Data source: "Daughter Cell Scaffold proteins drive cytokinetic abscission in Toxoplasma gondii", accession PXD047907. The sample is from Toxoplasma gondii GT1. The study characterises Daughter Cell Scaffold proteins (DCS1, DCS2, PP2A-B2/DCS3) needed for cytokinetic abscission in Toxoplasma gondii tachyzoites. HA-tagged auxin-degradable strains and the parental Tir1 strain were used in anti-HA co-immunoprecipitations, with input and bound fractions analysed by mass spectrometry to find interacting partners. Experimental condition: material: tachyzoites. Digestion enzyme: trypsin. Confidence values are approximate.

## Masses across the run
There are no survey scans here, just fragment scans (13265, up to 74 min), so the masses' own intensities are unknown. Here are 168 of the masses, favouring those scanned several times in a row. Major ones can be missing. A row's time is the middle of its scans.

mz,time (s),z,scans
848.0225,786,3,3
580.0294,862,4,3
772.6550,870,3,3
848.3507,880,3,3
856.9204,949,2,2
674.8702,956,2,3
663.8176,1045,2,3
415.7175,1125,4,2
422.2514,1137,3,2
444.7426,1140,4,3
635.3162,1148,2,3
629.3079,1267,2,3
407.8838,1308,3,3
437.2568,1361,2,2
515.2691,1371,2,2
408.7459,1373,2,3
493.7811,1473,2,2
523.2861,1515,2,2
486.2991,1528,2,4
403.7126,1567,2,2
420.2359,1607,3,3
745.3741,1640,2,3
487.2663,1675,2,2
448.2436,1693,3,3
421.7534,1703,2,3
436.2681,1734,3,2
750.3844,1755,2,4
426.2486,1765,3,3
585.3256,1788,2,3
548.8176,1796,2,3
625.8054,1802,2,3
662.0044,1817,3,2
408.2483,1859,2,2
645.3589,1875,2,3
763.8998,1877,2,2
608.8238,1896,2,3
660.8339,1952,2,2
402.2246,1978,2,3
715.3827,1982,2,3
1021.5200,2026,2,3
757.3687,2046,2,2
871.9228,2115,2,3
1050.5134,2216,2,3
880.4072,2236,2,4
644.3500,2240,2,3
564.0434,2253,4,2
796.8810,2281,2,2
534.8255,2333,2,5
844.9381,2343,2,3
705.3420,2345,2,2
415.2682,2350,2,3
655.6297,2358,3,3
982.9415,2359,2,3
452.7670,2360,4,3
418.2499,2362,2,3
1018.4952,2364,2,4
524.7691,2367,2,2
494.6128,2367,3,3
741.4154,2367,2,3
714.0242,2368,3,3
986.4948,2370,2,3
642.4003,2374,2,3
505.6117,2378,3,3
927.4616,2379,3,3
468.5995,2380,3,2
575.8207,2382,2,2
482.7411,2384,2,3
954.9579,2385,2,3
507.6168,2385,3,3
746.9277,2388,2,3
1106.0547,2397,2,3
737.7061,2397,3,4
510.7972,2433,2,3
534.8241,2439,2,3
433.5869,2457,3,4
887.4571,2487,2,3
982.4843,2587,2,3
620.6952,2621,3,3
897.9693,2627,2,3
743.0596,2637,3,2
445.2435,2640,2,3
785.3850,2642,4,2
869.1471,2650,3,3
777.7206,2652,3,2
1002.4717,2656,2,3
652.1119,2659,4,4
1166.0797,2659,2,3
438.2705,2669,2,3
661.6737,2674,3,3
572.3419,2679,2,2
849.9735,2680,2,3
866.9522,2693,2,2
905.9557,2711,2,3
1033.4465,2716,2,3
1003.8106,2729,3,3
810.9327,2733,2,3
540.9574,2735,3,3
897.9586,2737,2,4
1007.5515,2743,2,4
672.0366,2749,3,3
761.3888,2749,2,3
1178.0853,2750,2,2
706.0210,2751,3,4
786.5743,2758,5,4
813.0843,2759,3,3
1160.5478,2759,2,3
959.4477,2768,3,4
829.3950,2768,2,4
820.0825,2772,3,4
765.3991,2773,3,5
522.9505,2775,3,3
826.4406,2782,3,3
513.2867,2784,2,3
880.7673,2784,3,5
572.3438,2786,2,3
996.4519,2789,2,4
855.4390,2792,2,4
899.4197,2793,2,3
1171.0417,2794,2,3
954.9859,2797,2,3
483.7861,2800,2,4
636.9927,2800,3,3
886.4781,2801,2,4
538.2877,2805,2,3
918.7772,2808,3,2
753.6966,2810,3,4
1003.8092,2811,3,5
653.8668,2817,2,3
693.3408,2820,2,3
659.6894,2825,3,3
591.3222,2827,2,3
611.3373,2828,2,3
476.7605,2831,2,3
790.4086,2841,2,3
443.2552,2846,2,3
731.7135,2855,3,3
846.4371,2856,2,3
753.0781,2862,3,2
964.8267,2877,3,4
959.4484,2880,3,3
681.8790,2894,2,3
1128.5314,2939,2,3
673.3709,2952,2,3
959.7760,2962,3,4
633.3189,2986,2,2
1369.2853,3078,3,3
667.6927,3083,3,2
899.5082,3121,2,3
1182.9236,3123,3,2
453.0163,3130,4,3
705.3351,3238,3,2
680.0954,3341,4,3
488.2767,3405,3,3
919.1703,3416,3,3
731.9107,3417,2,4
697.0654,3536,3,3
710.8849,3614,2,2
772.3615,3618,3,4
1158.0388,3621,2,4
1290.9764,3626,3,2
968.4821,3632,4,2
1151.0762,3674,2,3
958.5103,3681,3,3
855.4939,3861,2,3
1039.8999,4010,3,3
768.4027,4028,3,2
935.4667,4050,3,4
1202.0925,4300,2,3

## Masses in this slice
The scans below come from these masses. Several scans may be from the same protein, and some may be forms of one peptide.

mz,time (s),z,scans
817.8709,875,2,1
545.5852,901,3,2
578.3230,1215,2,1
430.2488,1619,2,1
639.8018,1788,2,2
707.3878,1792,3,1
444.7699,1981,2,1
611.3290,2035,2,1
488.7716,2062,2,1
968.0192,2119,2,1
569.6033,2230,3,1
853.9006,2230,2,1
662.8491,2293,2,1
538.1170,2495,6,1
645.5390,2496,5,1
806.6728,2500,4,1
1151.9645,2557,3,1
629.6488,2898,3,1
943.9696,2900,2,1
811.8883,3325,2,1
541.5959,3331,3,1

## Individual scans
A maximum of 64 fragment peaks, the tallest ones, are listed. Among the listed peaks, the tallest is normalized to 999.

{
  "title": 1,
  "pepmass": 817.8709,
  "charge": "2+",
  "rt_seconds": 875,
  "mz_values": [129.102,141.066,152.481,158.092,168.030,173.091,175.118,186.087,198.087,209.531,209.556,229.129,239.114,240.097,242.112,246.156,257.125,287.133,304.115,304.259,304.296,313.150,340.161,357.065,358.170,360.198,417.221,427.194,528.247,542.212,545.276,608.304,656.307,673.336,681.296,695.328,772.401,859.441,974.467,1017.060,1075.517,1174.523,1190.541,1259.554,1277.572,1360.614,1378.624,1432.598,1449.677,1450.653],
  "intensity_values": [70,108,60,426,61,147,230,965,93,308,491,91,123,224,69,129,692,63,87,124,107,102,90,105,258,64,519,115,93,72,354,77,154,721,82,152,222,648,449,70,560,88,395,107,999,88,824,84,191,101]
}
Assigned peaks:
158.092 a2
173.091 internal-AT
175.118 y1
186.087 b2
229.129 a3
239.114 b3-H2O
240.097 b3-NH3
246.156 y2
257.125 b3
304.115 internal-TSD
340.161 b4-H2O
358.170 b4
360.198 y3
417.221 y4
427.194 b5-H2O
528.247 y5-NH3
542.212 b6-H2O
545.276 y5
656.307 y6-NH3
673.336 y6
681.296 y13-NH3²⁺
772.401 y7
859.441 y8
974.467 y9
1075.517 y10
1190.541 y11
1259.554 y12-H2O
1277.572 y12
1360.614 y13-H2O
1378.624 y13
1449.677 y14
Interpretation: NAATSDTDSVQQGNAR
Estimated probability: 0.99
Protein: Homocysteine s-methyltransferase domain-containing protein (TGGT1_257750, S7UZC0)

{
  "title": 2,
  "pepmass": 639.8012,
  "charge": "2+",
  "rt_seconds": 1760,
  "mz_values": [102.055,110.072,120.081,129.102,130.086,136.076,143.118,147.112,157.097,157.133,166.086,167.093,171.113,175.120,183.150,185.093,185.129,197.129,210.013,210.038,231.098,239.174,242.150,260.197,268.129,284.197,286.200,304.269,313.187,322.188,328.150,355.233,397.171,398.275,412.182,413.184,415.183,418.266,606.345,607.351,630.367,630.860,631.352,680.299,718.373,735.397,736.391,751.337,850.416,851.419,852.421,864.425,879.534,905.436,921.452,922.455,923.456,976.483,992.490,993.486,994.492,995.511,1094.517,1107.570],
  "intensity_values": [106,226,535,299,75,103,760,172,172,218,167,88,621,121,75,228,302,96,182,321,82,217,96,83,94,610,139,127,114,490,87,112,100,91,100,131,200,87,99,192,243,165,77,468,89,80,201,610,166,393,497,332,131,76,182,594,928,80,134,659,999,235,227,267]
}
Assigned peaks:
102.055 imm. E
120.081 imm. F
157.097 a2
175.120 y1
185.093 b2
242.150 internal-LAG
268.129 b3-H2O
322.188 y2
328.150 internal-PTE
397.171 b4-H2O
415.183 b4
680.299 y6
751.337 y7
864.425 y8
1094.517 y10
Interpretation: SPTELAGGEDFR
Estimated probability: 0.99
Protein: Homocysteine s-methyltransferase domain-containing protein (TGGT1_257750, S7UZC0)
Likely also present: GILAADESTGTIK/2 at m/z 638.34, with y1 147.112, b2 171.113, y2 260.197, b3 284.197, b4 355.233, y4 418.266, y6 606.345, y8 850.416, y9 921.452, y10 992.490

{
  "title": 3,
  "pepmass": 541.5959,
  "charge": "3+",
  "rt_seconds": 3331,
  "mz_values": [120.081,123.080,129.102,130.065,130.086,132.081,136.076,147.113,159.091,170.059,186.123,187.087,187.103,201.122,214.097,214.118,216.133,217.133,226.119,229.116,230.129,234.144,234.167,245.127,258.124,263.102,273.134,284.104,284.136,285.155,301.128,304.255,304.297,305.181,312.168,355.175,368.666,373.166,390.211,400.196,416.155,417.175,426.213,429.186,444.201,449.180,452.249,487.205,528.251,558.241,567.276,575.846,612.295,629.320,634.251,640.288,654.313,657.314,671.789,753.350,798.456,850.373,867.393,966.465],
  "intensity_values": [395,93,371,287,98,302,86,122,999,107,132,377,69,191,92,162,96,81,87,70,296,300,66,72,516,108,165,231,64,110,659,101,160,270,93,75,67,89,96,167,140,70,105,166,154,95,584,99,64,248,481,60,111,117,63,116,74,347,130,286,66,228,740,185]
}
Assigned peaks:
120.081 imm. F
129.102 y1-H2O
130.086 y1-NH3
147.113 y1
159.091 imm. W
186.123 internal-NV-CO
214.118 internal-NV
216.133 y2-H2O
230.129 a2
234.144 y2
258.124 b2
263.102 internal-DF
273.134 internal-WN-CO
301.128 internal-WN
305.181 y3
368.666 y6-NH3²⁺
373.166 internal-WW
400.196 internal-WNV
416.155 internal-NWD
444.201 b3
449.180 internal-WDF
452.249 y4
487.205 internal-WWN
558.241 b4
567.276 y5
629.320 a5
640.288 b5-NH3
657.314 b5
753.350 y6
850.373 y7-NH3
867.393 y7
966.465 y8
Interpretation: AWWNVVNWDFASK
Estimated probability: 0.99
Protein: Superoxide dismutase (TGGT1_316310, A0A125YQN9)

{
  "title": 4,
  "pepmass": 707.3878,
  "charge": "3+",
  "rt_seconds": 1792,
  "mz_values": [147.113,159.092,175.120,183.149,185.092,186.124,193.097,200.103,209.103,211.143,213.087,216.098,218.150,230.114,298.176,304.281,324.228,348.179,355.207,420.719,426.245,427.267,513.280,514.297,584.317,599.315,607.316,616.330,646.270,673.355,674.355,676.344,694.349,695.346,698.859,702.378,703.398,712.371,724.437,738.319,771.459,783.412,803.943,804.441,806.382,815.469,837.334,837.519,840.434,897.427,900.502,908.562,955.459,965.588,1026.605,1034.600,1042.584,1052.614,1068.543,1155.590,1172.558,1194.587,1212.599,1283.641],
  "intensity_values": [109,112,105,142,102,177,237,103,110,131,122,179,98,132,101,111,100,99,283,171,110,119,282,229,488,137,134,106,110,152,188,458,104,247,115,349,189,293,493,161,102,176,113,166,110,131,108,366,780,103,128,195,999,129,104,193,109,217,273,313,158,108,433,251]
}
Assigned peaks:
147.113 y1
183.149 internal-PL-CO
185.092 internal-SP
186.124 b2
200.103 internal-AQ
209.103 internal-AH
211.143 internal-PL
216.098 internal-AGS
218.150 y2
230.114 internal-ASA
298.176 internal-SPL
324.228 internal-PLL
348.179 y7-NH3²⁺
355.207 y3
420.719 y9²⁺
426.245 y4
427.267 b5
513.280 y5
514.297 b6
584.317 y6
695.346 y7-NH3
698.859 y15²⁺
712.371 y7
724.437 b8
783.412 y8
803.943 y17²⁺
804.441 b18²⁺
837.519 b9
840.434 y9
908.562 b10
955.459 y10
965.588 b11
1034.600 b12-H2O
1052.614 b12
1068.543 y11
1155.590 y12
1194.587 y13-H2O
1212.599 y13
1283.641 y14
Interpretation: GKGLASPLLAGSLDGAQASAHAK
Estimated probability: 0.99
Protein: RNA recognition motif-containing protein (TGGT1_268200, A0A125YJ74)

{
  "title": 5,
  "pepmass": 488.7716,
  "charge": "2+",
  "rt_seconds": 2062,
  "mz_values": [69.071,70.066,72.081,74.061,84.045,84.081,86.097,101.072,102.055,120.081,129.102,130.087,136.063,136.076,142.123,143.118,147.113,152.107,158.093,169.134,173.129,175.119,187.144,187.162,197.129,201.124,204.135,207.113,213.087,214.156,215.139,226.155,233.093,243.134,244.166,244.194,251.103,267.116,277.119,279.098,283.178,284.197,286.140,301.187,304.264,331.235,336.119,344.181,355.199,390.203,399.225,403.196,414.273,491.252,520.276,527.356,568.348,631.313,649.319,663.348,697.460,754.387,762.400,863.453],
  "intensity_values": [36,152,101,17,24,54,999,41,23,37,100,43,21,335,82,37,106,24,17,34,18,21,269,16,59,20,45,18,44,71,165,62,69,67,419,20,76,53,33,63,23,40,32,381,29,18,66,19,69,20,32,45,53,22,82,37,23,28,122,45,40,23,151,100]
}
Assigned peaks:
70.066 imm. P
74.061 imm. T
84.045 imm. E-H2O
84.081 imm. K-NH3
86.097 imm. L/I
102.055 imm. E
120.081 imm. F
129.102 y1-H2O
130.087 y1-NH3
147.113 y1
187.144 a2
197.129 b2-H2O
215.139 b2
226.155 y2-H2O
243.134 internal-IE
244.166 y2
277.119 internal-EF
344.181 internal-TIE
355.199 y3-H2O
390.203 internal-IEF
491.252 internal-TIEF
520.276 y4
631.313 y5-H2O
649.319 y5
762.400 y6
863.453 y7
Interpretation: ITIEFEPK
Estimated probability: 0.99
Protein: Putative Elicitor-responsive protein (TGGT1_202830, S7UUQ6)

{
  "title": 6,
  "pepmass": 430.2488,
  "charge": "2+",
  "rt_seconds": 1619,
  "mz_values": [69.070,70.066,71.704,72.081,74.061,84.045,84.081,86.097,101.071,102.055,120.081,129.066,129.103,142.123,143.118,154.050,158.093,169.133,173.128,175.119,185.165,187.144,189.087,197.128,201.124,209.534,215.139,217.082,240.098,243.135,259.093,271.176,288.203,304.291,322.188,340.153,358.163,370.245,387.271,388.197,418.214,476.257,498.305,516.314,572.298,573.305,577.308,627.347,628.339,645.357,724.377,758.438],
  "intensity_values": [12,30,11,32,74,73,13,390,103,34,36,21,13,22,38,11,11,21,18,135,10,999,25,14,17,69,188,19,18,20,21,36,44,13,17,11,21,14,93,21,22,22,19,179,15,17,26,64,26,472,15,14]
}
Assigned peaks:
72.081 imm. V
74.061 a1
84.045 imm. E-H2O
86.097 imm. L/I
102.055 imm. E
158.093 y1-NH3
175.119 y1
187.144 a2
197.128 b2-H2O
215.139 b2
243.135 internal-LE
259.093 internal-EE
271.176 y2-NH3
288.203 y2
340.153 internal-EEV-H2O
358.163 internal-EEV
370.245 y3-NH3
387.271 y3
498.305 y4-H2O
516.314 y4
572.298 b5
627.347 y5-H2O
645.357 y5
758.438 y6
Interpretation: TLEEVIR
Estimated probability: 0.99
Protein: Superoxide dismutase (TGGT1_316310, A0A125YQN9)

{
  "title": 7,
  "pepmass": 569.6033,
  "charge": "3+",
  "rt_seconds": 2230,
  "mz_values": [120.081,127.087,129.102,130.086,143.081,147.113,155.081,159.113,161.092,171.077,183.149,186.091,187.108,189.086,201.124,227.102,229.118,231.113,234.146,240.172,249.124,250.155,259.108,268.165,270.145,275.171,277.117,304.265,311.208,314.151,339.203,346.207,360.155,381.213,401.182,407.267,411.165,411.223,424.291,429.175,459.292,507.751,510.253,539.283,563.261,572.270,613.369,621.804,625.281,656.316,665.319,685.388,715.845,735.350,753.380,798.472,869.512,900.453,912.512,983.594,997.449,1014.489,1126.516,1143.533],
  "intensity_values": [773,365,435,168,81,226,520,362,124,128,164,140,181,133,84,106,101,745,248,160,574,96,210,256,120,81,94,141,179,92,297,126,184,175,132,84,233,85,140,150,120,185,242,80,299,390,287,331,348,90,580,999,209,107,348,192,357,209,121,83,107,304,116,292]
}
Assigned peaks:
120.081 imm. F
129.102 y1-H2O
130.086 y1-NH3
147.113 y1
159.113 internal-SV-CO
161.092 internal-TS-CO
171.077 internal-TS-H2O
187.108 internal-SV
189.086 internal-TS
201.124 internal-VE-CO
229.118 internal-VE
234.146 y2
249.124 a2
259.108 b2-H2O
277.117 b2
360.155 b3-H2O
381.213 y3
507.751 y8²⁺
510.253 y4
563.261 y9-H2O²⁺
572.270 y9²⁺
621.804 y10²⁺
625.281 y5
656.316 y11-H2O²⁺
665.319 y11²⁺
715.845 y12²⁺
753.380 y6
900.453 y7
997.449 y8-NH3
1014.489 y8
1126.516 y9-NH3
1143.533 y9
Interpretation: EFTSVENFKDEFSK
Estimated probability: 0.99
Protein: Superoxide dismutase (TGGT1_316310, A0A125YQN9)
Likely also present: GPIALPELAQK/2 at m/z 568.84, with b2 155.081, b3 268.165, y2 275.171, b4 339.203, y3 346.207, y4 459.292, y6 685.388, y7 798.472, y8 869.512

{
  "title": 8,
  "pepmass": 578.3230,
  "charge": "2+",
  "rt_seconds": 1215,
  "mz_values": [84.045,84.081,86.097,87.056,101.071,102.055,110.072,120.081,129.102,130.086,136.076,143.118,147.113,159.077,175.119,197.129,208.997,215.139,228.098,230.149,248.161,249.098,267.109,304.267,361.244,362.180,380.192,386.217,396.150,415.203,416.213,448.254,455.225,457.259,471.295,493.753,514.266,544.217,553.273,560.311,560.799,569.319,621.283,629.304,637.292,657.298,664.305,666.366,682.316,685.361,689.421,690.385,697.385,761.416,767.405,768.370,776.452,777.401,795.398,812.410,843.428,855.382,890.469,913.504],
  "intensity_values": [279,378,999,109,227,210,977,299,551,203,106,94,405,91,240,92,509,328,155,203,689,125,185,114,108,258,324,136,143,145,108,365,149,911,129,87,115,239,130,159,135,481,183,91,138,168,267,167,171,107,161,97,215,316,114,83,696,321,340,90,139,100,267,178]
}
Assigned peaks:
84.045 imm. E-H2O
84.081 imm. K-NH3
86.097 imm. L/I
87.056 imm. N
102.055 a1
110.072 imm. H
129.102 y1-H2O
130.086 y1-NH3
147.113 y1
215.139 a2
230.149 y2-H2O
248.161 y2
361.244 y3
362.180 b3-H2O
380.192 b3
416.213 internal-STNL
448.254 y8-H2O²⁺
457.259 y8²⁺
569.319 precursor-H2O²⁺
664.305 b6-H2O
682.316 b6
689.421 y6
767.405 a7
776.452 y7
795.398 b7
890.469 b8-H2O
913.504 y8
Interpretation: ELHSTNLITK
Estimated probability: 0.99
Protein: Putative Elicitor-responsive protein (TGGT1_202830, S7UUQ6)

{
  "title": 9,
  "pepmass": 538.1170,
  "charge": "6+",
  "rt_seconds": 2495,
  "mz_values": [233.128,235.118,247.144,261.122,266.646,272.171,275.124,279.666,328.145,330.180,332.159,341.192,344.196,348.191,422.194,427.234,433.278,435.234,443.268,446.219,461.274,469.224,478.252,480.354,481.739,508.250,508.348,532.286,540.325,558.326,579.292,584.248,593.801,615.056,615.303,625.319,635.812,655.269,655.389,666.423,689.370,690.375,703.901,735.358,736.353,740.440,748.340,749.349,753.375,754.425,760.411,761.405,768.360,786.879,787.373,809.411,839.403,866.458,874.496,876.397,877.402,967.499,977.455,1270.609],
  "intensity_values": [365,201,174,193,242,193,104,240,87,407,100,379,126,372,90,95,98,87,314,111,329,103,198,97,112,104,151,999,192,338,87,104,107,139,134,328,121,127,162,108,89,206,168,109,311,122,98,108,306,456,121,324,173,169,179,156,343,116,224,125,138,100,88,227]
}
Assigned peaks:
247.144 b2
330.180 b3-H2O
332.159 internal-PYA
341.192 y3
348.191 b3
422.194 internal-FHH
433.278 a4
435.234 internal-PHIS
443.268 b4-H2O
461.274 b4
478.252 y4
540.325 b5-H2O
558.326 b5
584.248 internal-PYAHD
625.319 y5
635.812 y11²⁺
655.389 b6
736.353 y6-NH3
753.375 y6
809.411 y14²⁺
866.458 y7
967.499 y8
1270.609 y11
Interpretation: VFTLPPLPYAHDALAPHISSETLQFHHGK
Estimated probability: 0.90
Protein: Superoxide dismutase (TGGT1_316310, A0A125YQN9)

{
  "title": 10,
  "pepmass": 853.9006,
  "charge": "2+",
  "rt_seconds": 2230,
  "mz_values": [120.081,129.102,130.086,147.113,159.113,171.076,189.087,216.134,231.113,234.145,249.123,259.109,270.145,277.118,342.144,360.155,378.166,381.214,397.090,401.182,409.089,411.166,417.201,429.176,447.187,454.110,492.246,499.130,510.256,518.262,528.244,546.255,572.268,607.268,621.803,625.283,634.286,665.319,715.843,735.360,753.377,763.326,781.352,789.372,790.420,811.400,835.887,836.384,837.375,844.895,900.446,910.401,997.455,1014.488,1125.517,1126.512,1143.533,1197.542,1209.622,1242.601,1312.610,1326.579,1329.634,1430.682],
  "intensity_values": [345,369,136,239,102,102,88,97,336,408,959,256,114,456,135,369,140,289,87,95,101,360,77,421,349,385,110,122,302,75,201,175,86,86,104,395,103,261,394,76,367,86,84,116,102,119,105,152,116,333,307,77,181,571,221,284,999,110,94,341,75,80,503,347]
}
Same neutral mass as scan 7, in a different charge state and at about the same time. Shared peaks include scan 7's y6, y7, y8, y9, y9²⁺, y10²⁺, y11²⁺ and y12²⁺.
Assigned peaks:
120.081 imm. F
129.102 y1-H2O
130.086 y1-NH3
147.113 y1
171.076 internal-TS-H2O
189.087 internal-TS
216.134 y2-H2O
234.145 y2
249.123 a2
259.109 b2-H2O
277.118 b2
360.155 b3-H2O
378.166 b3
381.214 y3
417.201 internal-TSVE
447.187 b4-H2O
492.246 y4-H2O
510.256 y4
546.255 b5-H2O
572.268 y9²⁺
607.268 y5-H2O
621.803 y10²⁺
625.283 y5
665.319 y11²⁺
715.843 y12²⁺
753.377 y6
789.372 y13²⁺
844.895 precursor-H2O²⁺
900.446 y7
997.455 y8-NH3
1014.488 y8
1125.517 y9-H2O
1126.512 y9-NH3
1143.533 y9
1197.542 b10
1242.601 y10
1312.610 y11-NH3
1326.579 b11
1329.634 y11
1430.682 y12
Interpretation: EFTSVENFKDEFSK
Estimated probability: 0.99
Protein: Superoxide dismutase (TGGT1_316310, A0A125YQN9)

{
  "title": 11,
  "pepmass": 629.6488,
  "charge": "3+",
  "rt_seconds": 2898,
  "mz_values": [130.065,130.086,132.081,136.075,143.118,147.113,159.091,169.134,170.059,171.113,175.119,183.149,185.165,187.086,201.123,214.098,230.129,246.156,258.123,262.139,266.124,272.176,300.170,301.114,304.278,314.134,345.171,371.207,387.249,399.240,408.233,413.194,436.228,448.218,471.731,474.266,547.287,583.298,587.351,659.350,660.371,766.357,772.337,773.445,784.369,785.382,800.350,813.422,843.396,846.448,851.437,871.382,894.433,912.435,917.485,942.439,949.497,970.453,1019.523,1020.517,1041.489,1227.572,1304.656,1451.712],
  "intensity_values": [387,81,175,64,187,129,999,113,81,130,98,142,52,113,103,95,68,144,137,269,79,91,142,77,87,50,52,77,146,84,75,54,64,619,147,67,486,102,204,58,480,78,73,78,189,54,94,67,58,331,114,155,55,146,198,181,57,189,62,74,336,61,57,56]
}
Assigned peaks:
130.086 y1-NH3
143.118 a2
147.113 y1
159.091 imm. W
171.113 b2
230.129 internal-WA-CO
258.123 internal-WA
262.139 y2
266.124 internal-AGH
272.176 internal-WL-CO
300.170 internal-WL
371.207 internal-AWL
399.240 internal-WLV
408.233 a5
413.194 internal-AGHF
436.228 b5
448.218 y3
547.287 y4
583.298 b6
660.371 y5
766.357 b9-H2O
784.369 b9
846.448 y6
894.433 y16²⁺
917.485 y7
970.453 b10
1041.489 b11
1227.572 b12
1304.656 y11
1451.712 y12
Interpretation: VAAGHFGSGWAWLVWDK
Estimated probability: 0.99
Protein: Superoxide dismutase (TGGT1_316310, A0A125YQN9)

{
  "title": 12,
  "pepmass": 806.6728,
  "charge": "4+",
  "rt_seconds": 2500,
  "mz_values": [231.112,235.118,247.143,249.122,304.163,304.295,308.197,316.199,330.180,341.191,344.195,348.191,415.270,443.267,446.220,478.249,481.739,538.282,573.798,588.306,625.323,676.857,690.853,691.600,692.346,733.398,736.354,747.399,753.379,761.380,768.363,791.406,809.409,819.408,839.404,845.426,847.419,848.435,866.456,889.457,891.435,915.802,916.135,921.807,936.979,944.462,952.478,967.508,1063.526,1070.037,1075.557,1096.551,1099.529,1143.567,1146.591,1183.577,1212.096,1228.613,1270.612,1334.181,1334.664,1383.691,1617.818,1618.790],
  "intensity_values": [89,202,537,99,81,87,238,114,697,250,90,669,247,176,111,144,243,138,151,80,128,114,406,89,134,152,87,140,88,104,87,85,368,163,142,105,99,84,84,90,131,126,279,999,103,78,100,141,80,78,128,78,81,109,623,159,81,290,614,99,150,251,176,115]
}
Same neutral mass as scan 9, at another charge and at about the same time. Shared peaks include scan 9's y3, y4, y5, y6, y7, y8, y11 and y14²⁺.
Assigned peaks:
231.112 y4-NH3²⁺
235.118 internal-PH
247.143 b2
249.122 internal-FT
308.197 internal-LPP
330.180 b3-H2O
341.191 y3
348.191 b3
443.267 b4-H2O
478.249 y4
625.323 y5
692.346 y12²⁺
736.354 y6-NH3
753.379 y6
809.409 y14²⁺
819.408 y22³⁺
866.456 y7
889.457 y24³⁺
916.135 b25³⁺
921.807 y25³⁺
936.979 y17²⁺
967.508 y8
1096.551 y9
1183.577 y10
1228.613 y22²⁺
1270.612 y11
1383.691 y12
1617.818 y14
Interpretation: VFTLPPLPYAHDALAPHISSETLQFHHGK
Estimated probability: 0.99
Protein: Superoxide dismutase (TGGT1_316310, A0A125YQN9)

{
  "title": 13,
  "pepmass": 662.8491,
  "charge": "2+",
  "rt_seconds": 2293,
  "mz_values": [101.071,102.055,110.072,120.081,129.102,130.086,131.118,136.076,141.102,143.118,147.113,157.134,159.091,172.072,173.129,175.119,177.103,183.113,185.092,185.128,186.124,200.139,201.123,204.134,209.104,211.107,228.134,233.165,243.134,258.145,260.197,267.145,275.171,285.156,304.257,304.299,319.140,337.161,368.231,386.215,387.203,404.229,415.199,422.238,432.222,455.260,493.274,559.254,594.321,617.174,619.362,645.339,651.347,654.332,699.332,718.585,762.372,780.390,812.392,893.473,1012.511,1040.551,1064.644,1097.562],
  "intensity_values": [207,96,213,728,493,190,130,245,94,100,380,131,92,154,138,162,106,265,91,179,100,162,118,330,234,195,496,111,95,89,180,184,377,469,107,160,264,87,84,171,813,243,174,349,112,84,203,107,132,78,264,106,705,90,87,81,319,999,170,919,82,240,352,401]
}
Assigned peaks:
102.055 imm. E
120.081 imm. F
129.102 y1-H2O
130.086 y1-NH3
147.113 y1
172.072 internal-NG
186.124 y2-H2O
200.139 a2
204.134 y2
211.107 b2-NH3
228.134 b2
243.134 internal-IE
258.145 y3-NH3
267.145 b3-H2O
275.171 y3
285.156 b3
319.140 internal-NGF
404.229 y4-H2O
415.199 b4-NH3
422.238 y4
432.222 b4
493.274 y5
594.321 y6
651.347 y7
654.332 precursor-NH3²⁺
762.372 y8-H2O
780.390 y8
893.473 y9
1040.551 y10
1097.562 y11
Interpretation: LNGFIEGTAFAGK
Estimated probability: 0.99
Protein: Superoxide dismutase (TGGT1_316310, A0A125YQN9)

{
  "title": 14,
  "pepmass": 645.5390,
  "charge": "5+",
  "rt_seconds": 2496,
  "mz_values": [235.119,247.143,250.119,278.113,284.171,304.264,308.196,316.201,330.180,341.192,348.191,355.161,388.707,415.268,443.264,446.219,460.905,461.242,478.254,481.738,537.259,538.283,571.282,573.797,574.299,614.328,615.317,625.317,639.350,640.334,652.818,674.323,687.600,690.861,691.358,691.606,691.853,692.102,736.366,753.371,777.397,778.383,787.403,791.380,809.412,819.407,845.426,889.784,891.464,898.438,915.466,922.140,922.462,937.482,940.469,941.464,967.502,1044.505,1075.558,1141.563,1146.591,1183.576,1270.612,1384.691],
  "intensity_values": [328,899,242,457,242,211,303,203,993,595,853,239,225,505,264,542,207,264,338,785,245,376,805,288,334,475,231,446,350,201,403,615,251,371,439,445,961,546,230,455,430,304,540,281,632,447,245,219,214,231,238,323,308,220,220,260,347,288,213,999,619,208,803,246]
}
Same neutral mass as scan 9, in a different charge state and at about the same time. Recurring here: that scan's b3, y3, y4, y5, y6, y8, y11 and y14²⁺.
Assigned peaks:
247.143 b2
308.196 internal-LPP
330.180 b3-H2O
341.192 y3
348.191 b3
443.264 b4-H2O
478.254 y4
614.328 b17³⁺
625.317 y5
639.350 internal-PPLPYA
753.371 y6
809.412 y14²⁺
819.407 y22³⁺
967.502 y8
1183.576 y10
1270.612 y11
Interpretation: VFTLPPLPYAHDALAPHISSETLQFHHGK
Estimated probability: 0.90
Protein: Superoxide dismutase (TGGT1_316310, A0A125YQN9)

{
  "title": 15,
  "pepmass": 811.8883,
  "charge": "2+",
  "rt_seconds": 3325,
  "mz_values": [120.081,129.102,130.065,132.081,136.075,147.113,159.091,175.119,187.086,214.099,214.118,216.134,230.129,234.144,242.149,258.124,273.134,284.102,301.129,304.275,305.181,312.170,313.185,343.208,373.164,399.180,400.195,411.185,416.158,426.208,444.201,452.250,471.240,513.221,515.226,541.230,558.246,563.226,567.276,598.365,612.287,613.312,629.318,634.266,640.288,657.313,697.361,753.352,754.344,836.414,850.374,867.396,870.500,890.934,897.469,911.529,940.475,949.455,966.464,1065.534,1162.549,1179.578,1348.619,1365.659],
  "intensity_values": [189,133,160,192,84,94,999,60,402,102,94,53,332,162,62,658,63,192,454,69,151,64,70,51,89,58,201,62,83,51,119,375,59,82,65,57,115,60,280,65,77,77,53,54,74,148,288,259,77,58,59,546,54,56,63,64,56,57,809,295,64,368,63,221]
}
Same neutral mass as scan 3, at another charge and at about the same time. Shared peaks include scan 3's y1, y2, y3, y4, y5, y6, y7 and y8.
Assigned peaks:
120.081 imm. F
129.102 y1-H2O
147.113 y1
159.091 imm. W
214.118 internal-NV
216.134 y2-H2O
230.129 a2
234.144 y2
258.124 b2
273.134 internal-WN-CO
301.129 internal-WN
305.181 y3
313.185 internal-NVV
373.164 internal-WW
400.195 internal-WNV
416.158 internal-NWD
444.201 b3
452.250 y4
515.226 internal-VNWD
558.246 b4
563.226 internal-NWDF
567.276 y5
629.318 a5
640.288 b5-NH3
657.313 b5
753.352 y6
850.374 y7-NH3
867.396 y7
966.464 y8
1065.534 y9
1162.549 y10-NH3
1179.578 y10
1348.619 y11-NH3
1365.659 y11
Interpretation: AWWNVVNWDFASK
Estimated probability: 0.99
Protein: Superoxide dismutase (TGGT1_316310, A0A125YQN9)

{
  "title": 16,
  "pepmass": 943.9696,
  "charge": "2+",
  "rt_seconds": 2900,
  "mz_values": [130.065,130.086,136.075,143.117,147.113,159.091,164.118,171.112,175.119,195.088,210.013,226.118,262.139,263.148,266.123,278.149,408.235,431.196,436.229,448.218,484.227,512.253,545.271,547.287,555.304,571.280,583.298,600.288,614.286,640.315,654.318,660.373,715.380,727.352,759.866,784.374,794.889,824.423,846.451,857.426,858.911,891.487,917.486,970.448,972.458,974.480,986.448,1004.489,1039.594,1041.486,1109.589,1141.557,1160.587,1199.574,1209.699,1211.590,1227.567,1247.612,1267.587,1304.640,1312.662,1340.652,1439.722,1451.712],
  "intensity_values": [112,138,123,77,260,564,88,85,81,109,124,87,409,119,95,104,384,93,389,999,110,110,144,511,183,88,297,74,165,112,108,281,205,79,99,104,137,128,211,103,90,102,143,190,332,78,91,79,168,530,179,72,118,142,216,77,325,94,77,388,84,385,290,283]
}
Same neutral mass as scan 11, at another charge and at about the same time. Recurring here: that scan's y2, y3, y4, y5, y6, y7, y11 and y12.
Assigned peaks:
130.086 y1-NH3
143.117 a2
147.113 y1
159.091 imm. W
171.112 b2
195.088 internal-GH
262.139 y2
266.123 internal-AGH
408.235 a5
431.196 y3-NH3
436.229 b5
448.218 y3
547.287 y4
555.304 a6
583.298 b6
614.286 b12²⁺
640.315 b7
660.373 y5
727.352 b8
784.374 b9
794.889 y13²⁺
846.451 y6
858.911 y15²⁺
917.486 y7
970.448 b10
1041.486 b11
1160.587 y9
1199.574 a12
1227.567 b12
1247.612 y10
1304.640 y11
1312.662 a13
1340.652 b13
1439.722 b14
1451.712 y12
Interpretation: VAAGHFGSGWAWLVWDK
Estimated probability: 0.99
Protein: Superoxide dismutase (TGGT1_316310, A0A125YQN9)

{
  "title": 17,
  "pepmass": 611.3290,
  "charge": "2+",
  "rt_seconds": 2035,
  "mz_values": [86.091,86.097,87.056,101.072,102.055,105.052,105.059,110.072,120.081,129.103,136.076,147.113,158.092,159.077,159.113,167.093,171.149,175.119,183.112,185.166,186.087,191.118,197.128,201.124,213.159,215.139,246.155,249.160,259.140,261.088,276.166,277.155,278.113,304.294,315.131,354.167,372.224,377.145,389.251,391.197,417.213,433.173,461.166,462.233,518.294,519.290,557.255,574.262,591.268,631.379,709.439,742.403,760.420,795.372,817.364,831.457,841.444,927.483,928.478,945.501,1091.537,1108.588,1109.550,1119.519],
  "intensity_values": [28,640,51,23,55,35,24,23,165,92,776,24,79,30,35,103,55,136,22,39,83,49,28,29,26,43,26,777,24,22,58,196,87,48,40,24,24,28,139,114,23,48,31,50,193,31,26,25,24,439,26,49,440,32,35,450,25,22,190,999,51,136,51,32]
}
Assigned peaks:
86.097 imm. L/I
87.056 imm. N
102.055 imm. E
136.076 imm. Y
158.092 y1-NH3
175.119 y1
186.087 internal-NA
197.128 internal-LT-H2O
215.139 internal-LT
249.160 a2
276.166 y2
277.155 b2
278.113 internal-YN
315.131 internal-NAE
372.224 y3-NH3
389.251 y3
391.197 b3
462.233 b4
518.294 y4
631.379 y5
742.403 y6-H2O
760.420 y6
831.457 y7
927.483 y8-H2O
928.478 b8-H2O
945.501 y8
1091.537 y9-NH3
Interpretation: LYNAEIELTR
Estimated probability: 0.99
Protein: Putative Elicitor-responsive protein (TGGT1_202830, S7UUQ6)

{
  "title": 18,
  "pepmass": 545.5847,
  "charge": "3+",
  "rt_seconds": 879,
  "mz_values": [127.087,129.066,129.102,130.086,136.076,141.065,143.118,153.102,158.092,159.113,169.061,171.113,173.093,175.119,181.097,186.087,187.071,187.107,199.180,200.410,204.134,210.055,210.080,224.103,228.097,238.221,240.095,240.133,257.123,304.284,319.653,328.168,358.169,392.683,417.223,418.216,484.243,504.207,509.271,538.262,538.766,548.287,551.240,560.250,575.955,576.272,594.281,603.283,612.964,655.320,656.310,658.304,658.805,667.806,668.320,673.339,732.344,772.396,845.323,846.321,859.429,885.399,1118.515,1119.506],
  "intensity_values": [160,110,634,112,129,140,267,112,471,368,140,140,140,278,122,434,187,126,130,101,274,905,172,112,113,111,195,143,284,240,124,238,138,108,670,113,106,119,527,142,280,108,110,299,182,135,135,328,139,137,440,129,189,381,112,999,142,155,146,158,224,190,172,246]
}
The same neutral mass as scan 1, at another charge and at about the same time. Shared peaks include that scan's b2, b3, b4, y1, y4, y6, y7 and y8.
Assigned peaks:
158.092 a2
169.061 b2-NH3
175.119 y1
186.087 b2
240.095 b3-NH3
257.123 b3
358.169 b4
417.223 y4
538.262 y10²⁺
656.310 y6-NH3
673.339 y6
772.396 y7
845.323 b9-H2O
846.321 b9-NH3
859.429 y8
Interpretation: NAATSDTDSVQQGNAR
Estimated probability: 0.99
Protein: Homocysteine s-methyltransferase domain-containing protein (TGGT1_257750, S7UZC0)

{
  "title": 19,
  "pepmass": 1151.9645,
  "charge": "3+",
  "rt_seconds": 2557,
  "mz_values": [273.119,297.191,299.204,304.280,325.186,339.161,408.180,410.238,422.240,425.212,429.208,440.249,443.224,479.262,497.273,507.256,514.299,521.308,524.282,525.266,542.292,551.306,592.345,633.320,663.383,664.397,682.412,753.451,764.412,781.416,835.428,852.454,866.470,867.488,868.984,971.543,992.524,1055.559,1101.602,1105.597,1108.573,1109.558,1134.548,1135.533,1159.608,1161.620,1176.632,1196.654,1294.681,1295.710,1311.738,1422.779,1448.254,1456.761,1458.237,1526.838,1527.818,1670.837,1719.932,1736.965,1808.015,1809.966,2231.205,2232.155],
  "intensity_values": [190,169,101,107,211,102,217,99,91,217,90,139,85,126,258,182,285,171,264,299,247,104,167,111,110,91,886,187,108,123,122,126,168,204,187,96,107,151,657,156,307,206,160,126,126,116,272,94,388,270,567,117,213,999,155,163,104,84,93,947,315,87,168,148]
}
Assigned peaks:
273.119 internal-SQG
325.186 internal-GLPG
422.240 internal-PGGLP
429.208 b5
440.249 internal-PVAAT
443.224 internal-TNNL
514.299 a6
521.308 internal-PGGLPV
524.282 b6-H2O
525.266 b6-NH3
542.292 b6
551.306 y10²⁺
664.397 y6-H2O
682.412 y6
753.451 y7
866.470 b10
867.488 y8
868.984 y16²⁺
1101.602 y10
1196.654 y23²⁺
1311.738 y12
1422.779 y13-NH3
1526.838 y14
1719.932 y16-NH3
1736.965 y16
1808.015 y17
Interpretation: GVSQGLPGGLPVAATNNLAPLSQPLPHNAPPVEIK
Estimated probability: 0.90
Protein: RNA recognition motif-containing protein (TGGT1_268200, A0A125YJ74)

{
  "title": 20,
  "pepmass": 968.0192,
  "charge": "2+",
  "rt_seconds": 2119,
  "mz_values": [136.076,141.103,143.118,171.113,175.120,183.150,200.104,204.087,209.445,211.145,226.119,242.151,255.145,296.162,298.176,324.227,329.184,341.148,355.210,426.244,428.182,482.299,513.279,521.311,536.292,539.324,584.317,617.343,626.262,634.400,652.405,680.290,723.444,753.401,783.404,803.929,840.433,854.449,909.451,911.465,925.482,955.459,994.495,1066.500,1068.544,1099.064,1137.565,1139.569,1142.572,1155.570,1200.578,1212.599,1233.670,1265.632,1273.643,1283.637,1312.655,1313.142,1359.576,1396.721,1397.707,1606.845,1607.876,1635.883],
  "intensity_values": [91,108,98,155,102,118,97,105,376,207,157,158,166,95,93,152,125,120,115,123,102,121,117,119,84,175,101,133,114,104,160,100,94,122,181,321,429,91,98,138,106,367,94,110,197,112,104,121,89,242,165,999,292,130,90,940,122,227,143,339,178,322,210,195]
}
Compared with scan 4, this peptide measures about 185.12 Da lighter. The peaks in common include scan 4's y8, y9, y10, y11, y12, y13, y14 and y17²⁺. Moved by the same mass: scan 4's b5 to 242.151 (b3 here), b6 to 329.184 (b4 here), b8 to 539.324 (b6 here), b9 to 652.405 (b7 here), b10 to 723.444 (b8 here).
Assigned peaks:
143.118 a2
171.113 b2
183.150 internal-PL-CO
200.104 internal-AQ
211.145 internal-PL
242.151 b3
298.176 internal-SPL
324.227 internal-PLL
329.184 b4
355.210 y3
426.244 y4
513.279 y5
521.311 b6-H2O
539.324 b6
584.317 y6
634.400 b7-H2O
652.405 b7
723.444 b8
783.404 y8
803.929 y17²⁺
840.433 y9
955.459 y10
1068.544 y11
1137.565 y12-H2O
1155.570 y12
1212.599 y13
1265.632 y14-H2O
1283.637 y14
1396.721 y15
1606.845 y17
Interpretation: GLASPLLAGSLDGAQASAHAK
Estimated probability: 0.99
Protein: RNA recognition motif-containing protein (TGGT1_268200, A0A125YJ74)

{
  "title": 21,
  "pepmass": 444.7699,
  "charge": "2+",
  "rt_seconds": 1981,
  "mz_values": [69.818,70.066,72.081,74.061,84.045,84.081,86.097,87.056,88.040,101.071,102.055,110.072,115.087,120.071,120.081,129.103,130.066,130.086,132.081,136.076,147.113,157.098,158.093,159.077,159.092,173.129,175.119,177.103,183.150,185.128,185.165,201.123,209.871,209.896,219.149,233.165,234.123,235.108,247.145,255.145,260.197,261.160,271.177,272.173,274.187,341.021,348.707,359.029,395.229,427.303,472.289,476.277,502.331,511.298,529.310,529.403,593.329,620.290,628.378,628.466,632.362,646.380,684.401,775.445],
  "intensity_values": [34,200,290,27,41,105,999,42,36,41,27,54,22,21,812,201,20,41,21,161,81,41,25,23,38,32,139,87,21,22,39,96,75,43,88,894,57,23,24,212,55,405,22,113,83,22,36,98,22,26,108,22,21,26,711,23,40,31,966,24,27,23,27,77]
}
Assigned peaks:
70.066 imm. P
72.081 imm. V
86.097 imm. L/I
120.081 imm. F
129.103 internal-VG-CO
157.098 internal-VG
158.093 y1-NH3
173.129 internal-SI-CO
175.119 y1
201.123 internal-SI
219.149 internal-FV-CO
233.165 a2
247.145 internal-FV
255.145 y2-NH3
261.160 b2
272.173 y2
472.289 y4
511.298 y5-H2O
529.310 y5
628.378 y6
775.445 y7
Interpretation: LFVGSIPR
Estimated probability: 0.99
Protein: RNA recognition motif-containing protein (TGGT1_268200, A0A125YJ74)

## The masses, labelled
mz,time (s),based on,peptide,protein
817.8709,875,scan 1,NAATSDTDSVQQGNAR,Homocysteine s-methyltransferase domain-containing protein (S7UZC0)
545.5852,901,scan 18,NAATSDTDSVQQGNAR,Homocysteine s-methyltransferase domain-containing protein (S7UZC0)
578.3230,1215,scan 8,ELHSTNLITK,Putative Elicitor-responsive protein (S7UUQ6)
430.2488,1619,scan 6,TLEEVIR,Superoxide dismutase (A0A125YQN9)
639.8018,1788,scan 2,SPTELAGGEDFR,Homocysteine s-methyltransferase domain-containing protein (S7UZC0)
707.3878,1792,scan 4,GKGLASPLLAGSLDGAQASAHAK,RNA recognition motif-containing protein (A0A125YJ74)
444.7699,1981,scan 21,LFVGSIPR,RNA recognition motif-containing protein (A0A125YJ74)
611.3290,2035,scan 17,LYNAEIELTR,Putative Elicitor-responsive protein (S7UUQ6)
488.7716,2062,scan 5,ITIEFEPK,Putative Elicitor-responsive protein (S7UUQ6)
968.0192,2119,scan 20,GLASPLLAGSLDGAQASAHAK,RNA recognition motif-containing protein (A0A125YJ74)
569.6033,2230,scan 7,EFTSVENFKDEFSK,Superoxide dismutase (A0A125YQN9)
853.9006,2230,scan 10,EFTSVENFKDEFSK,Superoxide dismutase (A0A125YQN9)
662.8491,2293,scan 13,LNGFIEGTAFAGK,Superoxide dismutase (A0A125YQN9)
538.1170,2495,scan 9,VFTLPPLPYAHDALAPHISSETLQFHHGK,Superoxide dismutase (A0A125YQN9)
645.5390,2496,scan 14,VFTLPPLPYAHDALAPHISSETLQFHHGK,Superoxide dismutase (A0A125YQN9)
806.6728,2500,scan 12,VFTLPPLPYAHDALAPHISSETLQFHHGK,Superoxide dismutase (A0A125YQN9)
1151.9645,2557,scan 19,GVSQGLPGGLPVAATNNLAPLSQPLPHNAPPVEIK,RNA recognition motif-containing protein (A0A125YJ74)
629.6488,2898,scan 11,VAAGHFGSGWAWLVWDK,Superoxide dismutase (A0A125YQN9)
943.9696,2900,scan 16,VAAGHFGSGWAWLVWDK,Superoxide dismutase (A0A125YQN9)
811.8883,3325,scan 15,AWWNVVNWDFASK,Superoxide dismutase (A0A125YQN9)
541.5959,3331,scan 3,AWWNVVNWDFASK,Superoxide dismutase (A0A125YQN9)

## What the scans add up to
- Scans 1, 2 and 18: 2 peptides of Homocysteine s-methyltransferase domain-containing protein (TGGT1_257750, S7UZC0). These scans cover residues 127-142 and 240-251 of its 434 residues.
- Scans 3, 6, 7, 9, 10, 11, 12, 13, 14, 15 and 16: 6 peptides of Superoxide dismutase (TGGT1_316310, A0A125YQN9). These scans cover residues 2-30, 39-58, 103-133 and 182-194 of its 201 residues.
- Scans 4, 19, 20 and 21: 4 peptides of RNA recognition motif-containing protein (TGGT1_268200, A0A125YJ74). These scans cover residues 21-43, 69-103 and 207-214 of its 648 residues.
- Scans 5, 8 and 17: 3 peptides of Putative Elicitor-responsive protein (TGGT1_202830, S7UUQ6). These scans cover residues 77-86, 160-169 and 180-187 of its 306 residues.